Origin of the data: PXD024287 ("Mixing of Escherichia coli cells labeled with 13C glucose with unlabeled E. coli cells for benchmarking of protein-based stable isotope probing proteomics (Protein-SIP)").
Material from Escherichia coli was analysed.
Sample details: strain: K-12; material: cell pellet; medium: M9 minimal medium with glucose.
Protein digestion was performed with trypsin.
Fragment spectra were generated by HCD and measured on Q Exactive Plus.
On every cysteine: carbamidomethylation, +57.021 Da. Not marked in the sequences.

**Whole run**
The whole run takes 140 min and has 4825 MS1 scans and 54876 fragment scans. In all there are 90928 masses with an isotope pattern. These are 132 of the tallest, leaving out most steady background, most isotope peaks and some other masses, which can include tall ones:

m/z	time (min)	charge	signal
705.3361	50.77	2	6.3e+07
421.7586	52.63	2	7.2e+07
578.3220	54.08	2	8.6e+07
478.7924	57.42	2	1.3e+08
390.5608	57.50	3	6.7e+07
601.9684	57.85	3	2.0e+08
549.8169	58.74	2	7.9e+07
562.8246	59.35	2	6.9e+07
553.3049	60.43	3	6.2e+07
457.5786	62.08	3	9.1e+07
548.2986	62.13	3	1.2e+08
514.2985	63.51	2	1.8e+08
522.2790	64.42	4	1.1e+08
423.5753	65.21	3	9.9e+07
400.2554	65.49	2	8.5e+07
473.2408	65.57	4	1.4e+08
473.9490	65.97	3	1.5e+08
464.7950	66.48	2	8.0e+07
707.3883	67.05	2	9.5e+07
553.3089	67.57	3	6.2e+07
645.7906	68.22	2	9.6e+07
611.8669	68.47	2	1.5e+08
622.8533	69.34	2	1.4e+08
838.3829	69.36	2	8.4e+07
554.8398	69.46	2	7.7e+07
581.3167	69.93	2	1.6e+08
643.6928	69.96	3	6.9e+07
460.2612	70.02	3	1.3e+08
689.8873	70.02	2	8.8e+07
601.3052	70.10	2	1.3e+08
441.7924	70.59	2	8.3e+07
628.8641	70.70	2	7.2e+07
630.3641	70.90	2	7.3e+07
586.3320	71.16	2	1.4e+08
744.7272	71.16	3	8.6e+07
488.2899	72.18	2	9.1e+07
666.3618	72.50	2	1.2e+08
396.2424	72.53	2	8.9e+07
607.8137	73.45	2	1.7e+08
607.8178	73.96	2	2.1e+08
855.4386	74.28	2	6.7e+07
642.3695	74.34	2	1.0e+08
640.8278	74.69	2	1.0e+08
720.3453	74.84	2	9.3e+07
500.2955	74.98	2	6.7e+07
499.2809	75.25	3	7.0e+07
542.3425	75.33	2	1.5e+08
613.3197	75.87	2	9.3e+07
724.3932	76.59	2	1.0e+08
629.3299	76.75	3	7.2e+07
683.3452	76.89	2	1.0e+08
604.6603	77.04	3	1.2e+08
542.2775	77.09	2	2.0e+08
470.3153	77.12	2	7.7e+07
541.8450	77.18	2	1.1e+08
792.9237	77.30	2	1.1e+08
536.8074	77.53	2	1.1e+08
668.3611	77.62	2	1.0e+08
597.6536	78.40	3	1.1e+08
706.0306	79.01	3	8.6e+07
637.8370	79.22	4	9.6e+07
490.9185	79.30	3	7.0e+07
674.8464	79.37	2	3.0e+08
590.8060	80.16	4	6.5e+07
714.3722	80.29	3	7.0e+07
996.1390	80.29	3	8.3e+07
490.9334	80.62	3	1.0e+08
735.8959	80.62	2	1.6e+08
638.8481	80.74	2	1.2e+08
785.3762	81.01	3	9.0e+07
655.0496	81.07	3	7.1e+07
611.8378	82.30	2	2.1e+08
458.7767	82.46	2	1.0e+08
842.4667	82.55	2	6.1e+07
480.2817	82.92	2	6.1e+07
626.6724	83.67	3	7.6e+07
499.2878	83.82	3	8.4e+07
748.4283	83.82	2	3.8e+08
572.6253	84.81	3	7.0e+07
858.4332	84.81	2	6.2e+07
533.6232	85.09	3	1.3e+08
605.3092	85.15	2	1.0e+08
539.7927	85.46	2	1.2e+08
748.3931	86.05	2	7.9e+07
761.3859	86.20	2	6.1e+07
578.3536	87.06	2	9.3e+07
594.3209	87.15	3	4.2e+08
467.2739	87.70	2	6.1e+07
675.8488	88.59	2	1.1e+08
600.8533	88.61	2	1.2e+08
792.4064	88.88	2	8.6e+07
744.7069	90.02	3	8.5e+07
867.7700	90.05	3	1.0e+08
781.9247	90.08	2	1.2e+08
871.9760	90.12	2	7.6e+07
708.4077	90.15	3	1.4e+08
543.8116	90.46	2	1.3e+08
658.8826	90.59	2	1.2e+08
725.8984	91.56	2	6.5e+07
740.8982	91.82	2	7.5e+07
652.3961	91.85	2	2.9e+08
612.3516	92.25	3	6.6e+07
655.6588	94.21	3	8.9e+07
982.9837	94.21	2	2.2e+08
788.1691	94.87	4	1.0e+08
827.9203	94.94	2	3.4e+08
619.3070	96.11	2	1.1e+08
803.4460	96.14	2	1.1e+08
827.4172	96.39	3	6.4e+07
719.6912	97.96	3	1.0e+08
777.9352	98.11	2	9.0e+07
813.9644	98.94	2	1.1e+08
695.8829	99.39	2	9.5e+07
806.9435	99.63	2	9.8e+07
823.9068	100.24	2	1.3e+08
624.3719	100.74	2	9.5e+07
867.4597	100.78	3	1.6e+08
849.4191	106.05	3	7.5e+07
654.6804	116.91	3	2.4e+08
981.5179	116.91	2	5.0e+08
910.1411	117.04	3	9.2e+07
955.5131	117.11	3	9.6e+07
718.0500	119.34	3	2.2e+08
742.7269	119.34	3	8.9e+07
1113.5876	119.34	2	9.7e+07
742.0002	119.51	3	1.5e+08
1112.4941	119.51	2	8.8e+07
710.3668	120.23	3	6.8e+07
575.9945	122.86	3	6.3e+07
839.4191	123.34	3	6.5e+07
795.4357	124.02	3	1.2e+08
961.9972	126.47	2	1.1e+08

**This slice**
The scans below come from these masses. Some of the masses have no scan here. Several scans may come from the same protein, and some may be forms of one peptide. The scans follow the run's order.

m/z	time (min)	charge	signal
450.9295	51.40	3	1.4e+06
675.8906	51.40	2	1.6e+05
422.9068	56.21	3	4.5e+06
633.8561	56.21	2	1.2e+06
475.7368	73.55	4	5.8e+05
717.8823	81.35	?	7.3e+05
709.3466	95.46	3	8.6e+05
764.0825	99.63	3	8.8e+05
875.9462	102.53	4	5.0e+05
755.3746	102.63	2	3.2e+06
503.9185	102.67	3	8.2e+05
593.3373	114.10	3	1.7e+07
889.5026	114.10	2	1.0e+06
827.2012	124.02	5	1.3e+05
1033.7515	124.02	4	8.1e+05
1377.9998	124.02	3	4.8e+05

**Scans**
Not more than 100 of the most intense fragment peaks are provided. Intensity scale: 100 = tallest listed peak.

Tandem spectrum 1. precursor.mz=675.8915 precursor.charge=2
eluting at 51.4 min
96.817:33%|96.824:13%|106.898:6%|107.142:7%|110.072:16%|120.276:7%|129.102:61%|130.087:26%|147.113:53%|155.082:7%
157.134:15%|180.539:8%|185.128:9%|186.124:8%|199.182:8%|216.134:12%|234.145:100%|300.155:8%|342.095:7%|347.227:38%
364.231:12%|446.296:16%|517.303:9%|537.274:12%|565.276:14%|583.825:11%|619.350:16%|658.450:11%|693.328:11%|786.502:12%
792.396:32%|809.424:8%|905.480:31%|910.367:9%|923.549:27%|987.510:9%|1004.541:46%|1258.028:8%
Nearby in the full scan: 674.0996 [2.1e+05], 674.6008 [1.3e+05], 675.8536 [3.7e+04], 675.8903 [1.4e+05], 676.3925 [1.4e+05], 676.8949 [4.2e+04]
Putative IDs:
  LADQHQVIVLSK (high, 99%)
Peak annotations: imm H 110.072 | y1-18 129.102 | y1-17 130.087 | y1 147.113 | a2 157.134 | b2 185.128 | y2-18 216.134 | y2 234.145 | b3 300.155 | y3 347.227 | y4 446.296 | y9-18^2 517.303 | a5 537.274 | b5 565.276 | y10^2 583.825 | y11^2 619.350 | y6 658.450 | b6 693.328 | y7 786.502 | b7 792.396 | b8 905.480 | y8 923.549 | b9-17 987.510 | b9 1004.541

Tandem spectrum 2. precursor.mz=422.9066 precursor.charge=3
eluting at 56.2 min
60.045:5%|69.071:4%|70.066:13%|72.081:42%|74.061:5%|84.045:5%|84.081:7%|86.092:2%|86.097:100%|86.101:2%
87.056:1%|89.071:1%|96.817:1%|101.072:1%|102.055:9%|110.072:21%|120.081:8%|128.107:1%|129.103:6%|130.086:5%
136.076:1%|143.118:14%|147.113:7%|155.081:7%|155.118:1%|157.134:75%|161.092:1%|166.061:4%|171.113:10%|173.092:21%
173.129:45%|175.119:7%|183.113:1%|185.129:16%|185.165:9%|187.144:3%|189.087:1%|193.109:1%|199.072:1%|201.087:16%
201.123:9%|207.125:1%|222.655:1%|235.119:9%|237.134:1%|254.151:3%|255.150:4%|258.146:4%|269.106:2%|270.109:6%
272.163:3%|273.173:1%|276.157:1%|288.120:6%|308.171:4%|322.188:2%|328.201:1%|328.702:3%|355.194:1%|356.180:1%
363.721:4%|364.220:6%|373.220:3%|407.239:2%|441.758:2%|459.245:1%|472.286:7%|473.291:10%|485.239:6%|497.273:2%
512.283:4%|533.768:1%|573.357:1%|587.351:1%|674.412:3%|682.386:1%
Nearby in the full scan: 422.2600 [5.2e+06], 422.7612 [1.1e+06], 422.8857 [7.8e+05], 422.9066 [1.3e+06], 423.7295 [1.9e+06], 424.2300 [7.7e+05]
Putative IDs:
  AIAESIGIHVEK (high, 99%)
Peak annotations: imm S 60.045 | imm V 72.081 | y1^2 74.061 | imm E-18 84.045 | imm K-17 84.081 | imm L/I 86.097 | imm E 102.055 | imm H 110.072 | y1-18 129.103 | y1-17 130.086 | internal IG-28 143.118 | y1 147.113 | a2 157.134 | internal IG 171.113 | internal AE-28 173.092 | internal SI-28 173.129 | internal SI-18 183.113 | b2 185.129 | internal AE 201.087 | internal SI 201.123 | internal HV 237.134 | y2-18 258.146 | internal AES-18 270.109 | y2 276.157 | internal AES 288.120 | internal GIH 308.171 | internal GIHV 407.239 | y8^2 441.758 | y9-18^2 497.273 | y4 512.283 | y6 682.386

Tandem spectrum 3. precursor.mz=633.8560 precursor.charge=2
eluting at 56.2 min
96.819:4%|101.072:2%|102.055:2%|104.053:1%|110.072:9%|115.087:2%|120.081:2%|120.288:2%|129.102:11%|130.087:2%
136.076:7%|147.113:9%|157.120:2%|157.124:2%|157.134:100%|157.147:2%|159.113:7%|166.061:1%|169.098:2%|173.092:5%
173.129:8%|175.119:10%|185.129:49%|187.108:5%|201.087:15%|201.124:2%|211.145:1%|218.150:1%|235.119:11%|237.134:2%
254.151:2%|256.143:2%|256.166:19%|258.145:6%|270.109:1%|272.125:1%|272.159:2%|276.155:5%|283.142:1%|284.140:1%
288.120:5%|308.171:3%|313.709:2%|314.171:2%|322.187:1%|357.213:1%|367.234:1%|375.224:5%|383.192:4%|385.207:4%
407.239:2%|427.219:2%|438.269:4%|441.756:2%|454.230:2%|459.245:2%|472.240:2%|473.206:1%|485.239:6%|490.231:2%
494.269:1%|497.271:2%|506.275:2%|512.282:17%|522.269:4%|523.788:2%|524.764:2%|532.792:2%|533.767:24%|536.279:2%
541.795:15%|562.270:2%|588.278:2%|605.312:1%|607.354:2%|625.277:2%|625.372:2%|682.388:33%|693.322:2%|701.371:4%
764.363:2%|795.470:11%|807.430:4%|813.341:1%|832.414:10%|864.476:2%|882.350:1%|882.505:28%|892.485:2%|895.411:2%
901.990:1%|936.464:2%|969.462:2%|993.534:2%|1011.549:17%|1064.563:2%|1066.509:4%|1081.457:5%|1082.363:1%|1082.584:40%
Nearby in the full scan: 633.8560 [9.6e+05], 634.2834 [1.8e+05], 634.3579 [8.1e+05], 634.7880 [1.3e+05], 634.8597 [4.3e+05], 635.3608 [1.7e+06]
Same neutral mass as scan 2, in a different charge state and at about the same time. Recurring here: scan 2's b2, y1, y2, y4, y6 and y8^2.
Putative IDs:
  AIAESIGIHVEK (high, 99%)
Peak annotations: imm E 102.055 | imm H 110.072 | y1-18 129.102 | y1-17 130.087 | y1 147.113 | a2 157.134 | internal AE-28 173.092 | internal SI-28 173.129 | b2 185.129 | internal AE 201.087 | internal SI 201.124 | internal HV 237.134 | b3 256.166 | y2-18 258.145 | internal AES-18 270.109 | y2 276.155 | internal AES 288.120 | internal GIH 308.171 | internal IAE 314.171 | y3-18 357.213 | y3 375.224 | b4 385.207 | internal GIHV 407.239 | y8^2 441.756 | b5-18 454.230 | b5 472.240 | y4-18 494.269 | y9-18^2 497.271 | y9^2 506.275 | y4 512.282 | y10-18^2 532.792 | y10^2 541.795 | y5-18 607.354 | y5 625.372 | y6 682.388 | y7 795.470 | y8 882.505 | b9 892.485 | y9-18 993.534 | y9 1011.549 | y10-18 1064.563 | y10 1082.584

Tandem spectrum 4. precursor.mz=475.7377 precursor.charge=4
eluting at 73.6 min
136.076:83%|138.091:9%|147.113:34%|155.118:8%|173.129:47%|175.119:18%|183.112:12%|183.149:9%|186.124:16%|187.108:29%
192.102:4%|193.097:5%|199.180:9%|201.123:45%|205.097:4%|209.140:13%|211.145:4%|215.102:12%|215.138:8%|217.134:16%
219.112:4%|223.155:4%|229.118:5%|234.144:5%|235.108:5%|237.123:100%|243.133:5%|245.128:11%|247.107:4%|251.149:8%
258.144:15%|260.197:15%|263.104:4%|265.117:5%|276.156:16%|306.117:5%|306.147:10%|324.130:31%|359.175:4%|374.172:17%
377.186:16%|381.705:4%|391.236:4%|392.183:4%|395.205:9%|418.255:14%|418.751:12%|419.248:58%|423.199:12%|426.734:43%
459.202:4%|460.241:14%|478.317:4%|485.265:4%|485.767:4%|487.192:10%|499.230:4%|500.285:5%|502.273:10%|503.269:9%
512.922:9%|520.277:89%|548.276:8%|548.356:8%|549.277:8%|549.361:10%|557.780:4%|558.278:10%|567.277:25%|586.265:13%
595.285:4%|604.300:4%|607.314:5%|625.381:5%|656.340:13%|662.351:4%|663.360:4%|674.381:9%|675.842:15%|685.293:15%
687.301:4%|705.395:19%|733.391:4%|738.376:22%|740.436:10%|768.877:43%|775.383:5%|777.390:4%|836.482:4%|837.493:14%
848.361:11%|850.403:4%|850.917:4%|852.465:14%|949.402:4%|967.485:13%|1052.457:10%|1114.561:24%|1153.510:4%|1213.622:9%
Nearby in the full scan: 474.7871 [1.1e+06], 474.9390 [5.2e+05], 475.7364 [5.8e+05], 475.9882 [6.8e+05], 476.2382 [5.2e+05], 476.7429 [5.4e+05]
Putative IDs:
  VTYGEHVFDFGKPFEK (high, 99%)
Peak annotations: imm Y 136.076 | y1 147.113 | a2 173.129 | b2-18 183.112 | internal GK 186.124 | b2 201.123 | internal FG 205.097 | internal PF-28 217.134 | internal FD-28 235.108 | internal TY-28 237.123 | internal PF 245.128 | internal TY-18 247.107 | y2-18 258.144 | internal FD 263.104 | internal TY 265.117 | y2 276.156 | internal GEH-18 306.117 | internal GEH 324.130 | internal PFE 374.172 | internal GEHV 423.199 | y7^2 426.734 | internal YGEH 487.192 | internal HVFD 499.230 | y4-18 502.273 | y13^3 512.922 | y4 520.277 | y9-17^2 549.277 | y9^2 557.780 | y14^3 567.277 | y10^2 607.314 | y11^2 675.842 | b6 687.301 | y6 705.395 | y13^2 768.877 | y14^2 850.403 | y7 852.465 | y8 967.485 | y9 1114.561 | y10 1213.622

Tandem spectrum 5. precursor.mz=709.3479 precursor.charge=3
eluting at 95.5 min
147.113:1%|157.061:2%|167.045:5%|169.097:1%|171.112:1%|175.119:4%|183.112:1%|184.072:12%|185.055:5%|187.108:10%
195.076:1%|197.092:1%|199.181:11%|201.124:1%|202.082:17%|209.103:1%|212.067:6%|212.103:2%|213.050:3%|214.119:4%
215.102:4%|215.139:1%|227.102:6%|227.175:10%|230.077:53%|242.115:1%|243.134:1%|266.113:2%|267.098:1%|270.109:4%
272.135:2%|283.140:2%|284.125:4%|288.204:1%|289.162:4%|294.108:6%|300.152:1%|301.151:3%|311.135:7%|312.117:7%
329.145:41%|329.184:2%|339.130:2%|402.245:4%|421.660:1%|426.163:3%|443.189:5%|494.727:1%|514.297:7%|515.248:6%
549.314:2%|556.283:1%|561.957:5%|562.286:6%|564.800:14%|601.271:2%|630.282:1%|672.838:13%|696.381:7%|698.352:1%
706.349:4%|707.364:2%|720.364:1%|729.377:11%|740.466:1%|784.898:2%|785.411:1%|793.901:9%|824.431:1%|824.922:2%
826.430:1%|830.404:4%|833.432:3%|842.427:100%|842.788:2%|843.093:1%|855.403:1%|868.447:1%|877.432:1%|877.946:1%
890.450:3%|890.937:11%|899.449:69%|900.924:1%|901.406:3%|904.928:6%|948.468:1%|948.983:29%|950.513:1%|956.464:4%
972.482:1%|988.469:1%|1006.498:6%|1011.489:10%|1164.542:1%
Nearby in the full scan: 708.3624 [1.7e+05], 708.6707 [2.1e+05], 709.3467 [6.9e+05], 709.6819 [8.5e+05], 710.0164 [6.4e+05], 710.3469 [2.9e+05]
Putative IDs:
  NDVNPEITDRFEFFIGGR (high, 99%)
Peak annotations: internal IG 171.112 | y1 175.119 | internal DV-28 187.108 | a2 202.082 | b2-18 212.067 | internal NP 212.103 | b2-17 213.050 | internal VN 214.119 | internal DV 215.102 | internal IT 215.139 | internal PE 227.102 | b2 230.077 | internal EI 243.134 | y3-17 272.135 | y3 289.162 | a3 301.151 | b3-18 311.135 | b3-17 312.117 | b3 329.145 | y4 402.245 | b4-17 426.163 | b4 443.189 | y5 549.314 | y9-17^2 556.283 | y9^2 564.800 | y11^2 672.838 | y6 696.381 | y12^2 729.377 | y13-18^2 784.898 | y13^2 793.901 | y14^2 842.427 | y15-18^2 890.450 | y15-17^2 890.937 | y15^2 899.449 | y16^2 948.983 | y17^2 1006.498

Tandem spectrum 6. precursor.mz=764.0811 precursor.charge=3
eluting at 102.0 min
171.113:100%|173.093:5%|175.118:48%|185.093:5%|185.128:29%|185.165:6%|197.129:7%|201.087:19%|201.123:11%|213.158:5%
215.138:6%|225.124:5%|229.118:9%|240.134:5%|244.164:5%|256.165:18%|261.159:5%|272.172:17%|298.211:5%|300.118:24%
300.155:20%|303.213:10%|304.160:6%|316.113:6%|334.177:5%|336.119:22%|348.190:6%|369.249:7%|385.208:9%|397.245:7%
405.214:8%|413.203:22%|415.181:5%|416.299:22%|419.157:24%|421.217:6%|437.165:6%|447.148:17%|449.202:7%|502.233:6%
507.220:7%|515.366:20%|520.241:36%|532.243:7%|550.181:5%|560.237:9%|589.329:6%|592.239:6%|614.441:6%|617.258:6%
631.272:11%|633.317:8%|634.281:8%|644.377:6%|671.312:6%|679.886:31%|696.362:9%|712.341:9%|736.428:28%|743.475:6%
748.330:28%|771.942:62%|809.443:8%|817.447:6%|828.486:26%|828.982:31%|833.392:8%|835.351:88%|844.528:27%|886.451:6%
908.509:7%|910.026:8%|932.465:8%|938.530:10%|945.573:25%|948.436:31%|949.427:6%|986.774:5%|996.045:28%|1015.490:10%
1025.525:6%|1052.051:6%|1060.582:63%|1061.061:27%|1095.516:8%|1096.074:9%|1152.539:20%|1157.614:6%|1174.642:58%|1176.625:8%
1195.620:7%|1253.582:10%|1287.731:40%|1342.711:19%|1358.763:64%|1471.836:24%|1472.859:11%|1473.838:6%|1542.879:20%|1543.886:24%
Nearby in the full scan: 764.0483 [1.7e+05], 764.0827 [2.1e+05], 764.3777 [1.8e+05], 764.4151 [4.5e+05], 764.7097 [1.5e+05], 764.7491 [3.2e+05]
Putative IDs: unassigned

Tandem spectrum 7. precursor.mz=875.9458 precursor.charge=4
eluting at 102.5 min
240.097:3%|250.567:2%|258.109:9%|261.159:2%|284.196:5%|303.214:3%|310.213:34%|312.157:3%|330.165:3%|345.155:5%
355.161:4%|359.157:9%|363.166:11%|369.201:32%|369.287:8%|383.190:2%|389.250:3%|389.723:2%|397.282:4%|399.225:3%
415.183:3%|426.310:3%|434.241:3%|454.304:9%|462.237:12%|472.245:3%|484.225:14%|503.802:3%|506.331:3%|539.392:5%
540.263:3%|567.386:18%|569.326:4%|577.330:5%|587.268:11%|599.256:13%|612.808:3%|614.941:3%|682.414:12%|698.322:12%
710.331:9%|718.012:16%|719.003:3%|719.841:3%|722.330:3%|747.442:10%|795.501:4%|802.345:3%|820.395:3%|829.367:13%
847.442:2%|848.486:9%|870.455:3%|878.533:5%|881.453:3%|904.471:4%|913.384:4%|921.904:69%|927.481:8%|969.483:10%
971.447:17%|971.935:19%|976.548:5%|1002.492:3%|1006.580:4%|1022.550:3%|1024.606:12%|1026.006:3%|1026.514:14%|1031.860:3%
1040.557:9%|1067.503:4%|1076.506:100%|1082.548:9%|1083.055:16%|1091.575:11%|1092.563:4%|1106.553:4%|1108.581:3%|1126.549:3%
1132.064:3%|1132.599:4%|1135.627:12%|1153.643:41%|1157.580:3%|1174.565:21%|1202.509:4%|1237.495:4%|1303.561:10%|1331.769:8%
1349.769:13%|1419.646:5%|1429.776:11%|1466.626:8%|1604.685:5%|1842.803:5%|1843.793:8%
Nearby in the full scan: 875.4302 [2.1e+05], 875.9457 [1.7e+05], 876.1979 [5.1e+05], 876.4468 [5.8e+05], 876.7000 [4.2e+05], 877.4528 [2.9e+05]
Putative IDs:
  LLGLGIDLTQEPVPIVPAAHYTCGGVMVDDHGR (high, 99%)
Peak annotations: internal QE-18 240.097 | internal QE 258.109 | b3 284.196 | internal VPI 310.213 | internal DLT-18 312.157 | internal DLT 330.165 | internal QEP 355.161 | internal TQE 359.157 | y3 369.201 | a4 369.287 | b4 397.282 | internal LGID 399.225 | y7^2 415.183 | a5 426.310 | b5 454.304 | internal LTQE 472.245 | y4 484.225 | a6 539.392 | b6 567.386 | y5 599.256 | y17^3 614.941 | b7 682.414 | y6 698.322 | y20^3 718.012 | b8 795.501 | y14^2 802.345 | y7 829.367 | b9-18 878.533 | y17-17^2 913.384 | y17^2 921.904 | y18^2 971.447 | b10-18 1006.580 | b10 1024.606 | y20-18^2 1067.503 | y20^2 1076.506 | b11-18 1135.627 | b11 1153.643 | y22^2 1174.565 | y11 1202.509 | y12 1303.561 | b13-18 1331.769 | b13 1349.769 | b14-17 1429.776 | y13 1466.626 | y17 1842.803 | y17+i 1843.793

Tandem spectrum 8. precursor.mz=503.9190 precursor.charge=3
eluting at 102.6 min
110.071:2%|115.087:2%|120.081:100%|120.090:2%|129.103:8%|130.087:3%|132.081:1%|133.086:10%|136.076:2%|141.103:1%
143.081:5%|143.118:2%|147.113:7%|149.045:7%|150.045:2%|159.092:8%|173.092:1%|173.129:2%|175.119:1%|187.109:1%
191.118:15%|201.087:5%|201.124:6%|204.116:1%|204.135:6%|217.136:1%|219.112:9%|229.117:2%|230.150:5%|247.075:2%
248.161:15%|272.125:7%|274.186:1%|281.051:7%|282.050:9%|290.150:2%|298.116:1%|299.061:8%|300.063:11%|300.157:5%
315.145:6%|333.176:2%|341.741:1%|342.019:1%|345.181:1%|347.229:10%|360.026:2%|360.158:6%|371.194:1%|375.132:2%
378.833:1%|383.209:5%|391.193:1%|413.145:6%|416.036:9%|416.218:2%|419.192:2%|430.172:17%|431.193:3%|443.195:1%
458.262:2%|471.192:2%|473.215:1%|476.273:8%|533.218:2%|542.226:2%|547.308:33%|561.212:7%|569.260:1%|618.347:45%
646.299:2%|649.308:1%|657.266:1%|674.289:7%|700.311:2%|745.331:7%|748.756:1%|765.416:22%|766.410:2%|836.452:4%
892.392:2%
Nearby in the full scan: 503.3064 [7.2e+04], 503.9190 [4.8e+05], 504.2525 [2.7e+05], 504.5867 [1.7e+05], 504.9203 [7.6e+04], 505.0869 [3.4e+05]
Putative IDs:
  WQDMLAFAAEVTK (high, 99%)
Peak annotations: internal AA-28 115.087 | imm F 120.081 | y1-18 129.103 | y1-17 130.087 | internal AA 143.081 | y1 147.113 | imm W 159.092 | internal AE-28 173.092 | internal VT-28 173.129 | internal AF-28 191.118 | internal AE 201.087 | internal VT 201.124 | internal AF 219.112 | internal EV 229.117 | y2-18 230.150 | internal DM 247.075 | y2 248.161 | internal AAE 272.125 | internal AFA 290.150 | b2-17 298.116 | internal AEV 300.157 | b2 315.145 | y3 347.229 | internal DML 360.158 | internal AAEV 371.194 | internal QDM 375.132 | y7^2 383.209 | b3-17 413.145 | internal FAAE 419.192 | b3 430.172 | internal DMLA 431.193 | y4-18 458.262 | y4 476.273 | a4 533.218 | y5 547.308 | b4 561.212 | y6 618.347 | a5 646.299 | b5-17 657.266 | b5 674.289 | b6 745.331 | y7 765.416 | y8 836.452 | b7 892.392

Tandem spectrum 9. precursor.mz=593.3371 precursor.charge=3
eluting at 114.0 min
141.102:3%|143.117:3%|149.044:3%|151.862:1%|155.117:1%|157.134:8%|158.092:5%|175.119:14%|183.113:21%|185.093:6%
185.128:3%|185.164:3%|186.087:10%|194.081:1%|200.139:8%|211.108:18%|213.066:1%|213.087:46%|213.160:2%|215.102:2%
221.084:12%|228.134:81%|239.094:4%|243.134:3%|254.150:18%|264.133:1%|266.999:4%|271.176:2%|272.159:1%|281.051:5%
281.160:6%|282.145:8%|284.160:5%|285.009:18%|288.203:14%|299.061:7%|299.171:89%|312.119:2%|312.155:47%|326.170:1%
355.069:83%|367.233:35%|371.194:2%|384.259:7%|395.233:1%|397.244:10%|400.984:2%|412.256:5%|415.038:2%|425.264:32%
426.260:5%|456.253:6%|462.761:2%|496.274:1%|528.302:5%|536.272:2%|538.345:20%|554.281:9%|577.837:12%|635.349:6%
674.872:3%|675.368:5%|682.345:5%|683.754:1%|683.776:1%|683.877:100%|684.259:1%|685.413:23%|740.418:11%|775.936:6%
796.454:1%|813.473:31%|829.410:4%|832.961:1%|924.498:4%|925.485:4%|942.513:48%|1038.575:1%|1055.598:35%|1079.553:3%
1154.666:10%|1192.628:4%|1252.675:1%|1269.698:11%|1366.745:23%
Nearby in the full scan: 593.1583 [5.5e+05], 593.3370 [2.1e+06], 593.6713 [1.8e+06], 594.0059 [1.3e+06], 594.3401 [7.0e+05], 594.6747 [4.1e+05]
Putative IDs:
  LNALPDVLEQFIHLR (high, 99%)
Peak annotations: internal AL-28 157.134 | y1-17 158.092 | y1 175.119 | internal PD-28 185.093 | internal AL 185.128 | internal VL-28 185.164 | internal NA 186.087 | a2 200.139 | b2-17 211.108 | internal PD 213.087 | internal VL 213.160 | internal DV 215.102 | b2 228.134 | internal LE 243.134 | a3 271.176 | b3-18 281.160 | b3-17 282.145 | y2 288.203 | b3 299.171 | internal PDV 312.155 | internal LPD 326.170 | internal LEQ 371.194 | a4 384.259 | b4 412.256 | y3 425.264 | y8^2 528.302 | y4 538.345 | internal PDVLE 554.281 | y9^2 577.837 | y10^2 635.349 | y11-18^2 674.872 | y11-17^2 675.368 | internal PDVLEQ 682.345 | y11^2 683.877 | y5 685.413 | y12^2 740.418 | y13^2 775.936 | y6 813.473 | y14^2 832.961 | y7-18 924.498 | y7-17 925.485 | y7 942.513 | y8-17 1038.575 | y8 1055.598 | y9 1154.666 | y10-17 1252.675 | y10 1269.698 | y11 1366.745

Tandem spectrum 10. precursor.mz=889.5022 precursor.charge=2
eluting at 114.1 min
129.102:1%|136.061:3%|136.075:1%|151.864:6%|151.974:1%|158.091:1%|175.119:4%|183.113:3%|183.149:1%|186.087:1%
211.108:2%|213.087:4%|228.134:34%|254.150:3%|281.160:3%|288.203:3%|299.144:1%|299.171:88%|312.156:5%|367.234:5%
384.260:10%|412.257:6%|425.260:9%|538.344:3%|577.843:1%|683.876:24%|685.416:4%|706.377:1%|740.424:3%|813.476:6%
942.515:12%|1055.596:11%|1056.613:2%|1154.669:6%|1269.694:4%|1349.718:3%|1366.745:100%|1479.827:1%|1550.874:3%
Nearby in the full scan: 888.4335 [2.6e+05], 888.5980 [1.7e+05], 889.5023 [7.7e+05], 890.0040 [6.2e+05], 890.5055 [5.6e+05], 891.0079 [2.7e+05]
Same neutral mass as scan 9, at another charge and at about the same time. Recurring here: that scan's y7, y8, y9, y9^2, y10, y11, y11^2 and y12^2.
Putative IDs:
  LNALPDVLEQFIHLR (high, 99%)
Peak annotations: y1-17 158.091 | y1 175.119 | internal NA 186.087 | b2-17 211.108 | internal PD 213.087 | b2 228.134 | b3-18 281.160 | y2 288.203 | b3 299.171 | internal PDV 312.156 | a4 384.260 | b4 412.257 | y3 425.260 | y4 538.344 | y9^2 577.843 | y11^2 683.876 | y5 685.416 | b7-17 706.377 | y12^2 740.424 | y6 813.476 | y7 942.515 | y8 1055.596 | y9 1154.669 | y10 1269.694 | y11-17 1349.718 | y11 1366.745 | y12 1479.827 | y13 1550.874

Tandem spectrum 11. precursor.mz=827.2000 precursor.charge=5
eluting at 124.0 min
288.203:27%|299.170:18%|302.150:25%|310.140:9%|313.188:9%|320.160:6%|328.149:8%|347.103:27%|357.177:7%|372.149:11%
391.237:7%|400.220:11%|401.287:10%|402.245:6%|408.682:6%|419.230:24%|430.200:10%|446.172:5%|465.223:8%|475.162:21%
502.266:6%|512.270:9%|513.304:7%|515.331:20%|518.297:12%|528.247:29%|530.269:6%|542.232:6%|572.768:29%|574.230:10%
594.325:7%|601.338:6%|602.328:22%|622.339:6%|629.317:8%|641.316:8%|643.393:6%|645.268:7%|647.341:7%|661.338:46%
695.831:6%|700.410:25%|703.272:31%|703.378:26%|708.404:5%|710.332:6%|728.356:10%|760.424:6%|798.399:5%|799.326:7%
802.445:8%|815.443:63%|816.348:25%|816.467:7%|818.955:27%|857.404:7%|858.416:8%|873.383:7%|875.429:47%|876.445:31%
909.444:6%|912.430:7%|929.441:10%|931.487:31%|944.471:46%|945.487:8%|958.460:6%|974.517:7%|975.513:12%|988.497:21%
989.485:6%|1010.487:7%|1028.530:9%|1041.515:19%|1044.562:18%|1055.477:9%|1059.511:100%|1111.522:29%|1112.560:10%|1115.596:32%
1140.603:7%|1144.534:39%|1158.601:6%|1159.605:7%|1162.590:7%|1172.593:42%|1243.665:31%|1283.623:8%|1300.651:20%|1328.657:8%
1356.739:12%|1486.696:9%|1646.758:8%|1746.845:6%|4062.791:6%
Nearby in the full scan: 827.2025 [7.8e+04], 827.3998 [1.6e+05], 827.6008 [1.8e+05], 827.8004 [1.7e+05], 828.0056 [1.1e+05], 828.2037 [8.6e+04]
Putative IDs:
  NEQMAELLSGALAPETLAESFIAVCGEQLDEN(deam)GQNLIR (high, 99%)
Peak annotations: y2 288.203 | internal PET-18 310.140 | internal GALA 313.188 | internal PET 328.149 | internal CGE 347.103 | internal QLD 357.177 | b3 372.149 | y3 401.287 | internal SFIA 419.230 | internal VCGE 446.172 | internal CGEQ 475.162 | internal PETLA 512.270 | y4 515.331 | b5 574.230 | internal PETLAE 641.316 | y5 643.393 | y6 700.410 | b6 703.272 | b7-17 799.326 | y7 815.443 | b7 816.348 | b8 929.441 | y8 944.471 | b10-18 1055.477 | y9 1059.511 | b11 1144.534 | y10 1172.593 | y11-17 1283.623 | y11 1300.651 | b13 1328.657 | y14 1646.758

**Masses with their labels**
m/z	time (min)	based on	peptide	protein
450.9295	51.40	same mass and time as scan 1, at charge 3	LADQHQVIVLSK	nadB
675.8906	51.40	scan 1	LADQHQVIVLSK	nadB
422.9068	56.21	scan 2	AIAESIGIHVEK	lysS
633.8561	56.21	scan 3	AIAESIGIHVEK	lysS
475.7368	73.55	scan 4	VTYGEHVFDFGKPFEK	a variant or close relative of lysS
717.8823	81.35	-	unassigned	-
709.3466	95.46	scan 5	NDVNPEITDRFEFFIGGR	lysS (or a close relative)
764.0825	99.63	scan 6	unassigned	-
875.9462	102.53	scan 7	LLGLGIDLTQEPVPIVPAAHYTCGGVMVDDHGR	nadB
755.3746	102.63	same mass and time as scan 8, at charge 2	WQDMLAFAAEVTK	atpH
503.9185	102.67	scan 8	WQDMLAFAAEVTK	atpH
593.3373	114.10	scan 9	LNALPDVLEQFIHLR	atpH
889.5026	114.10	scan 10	LNALPDVLEQFIHLR	atpH
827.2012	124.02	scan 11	NEQMAELLSGALAPETLAESFIAVCGEQLDEN(deam)GQNLIR	atpH
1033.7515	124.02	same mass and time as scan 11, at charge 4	NEQMAELLSGALAPETLAESFIAVCGEQLDEN(deam)GQNLIR	atpH
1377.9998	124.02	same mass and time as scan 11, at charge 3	NEQMAELLSGALAPETLAESFIAVCGEQLDEN(deam)GQNLIR	atpH

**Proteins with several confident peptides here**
- Scans 1 and 7: 2 peptides of L-aspartate oxidase (nadB, Q8XA23). These scans cover residues 27-38 and 332-364 of its 540 residues.
- Scans 2, 3, 4 and 5: 3 peptides of Lysine--tRNA ligase (lysS, P0A8N3) or of its close relatives.
- Scans 8, 9, 10 and 11: 3 peptides of ATP synthase subunit delta (atpH, P0ABA5). These scans cover residues 28-78 and 86-100 of its 177 residues.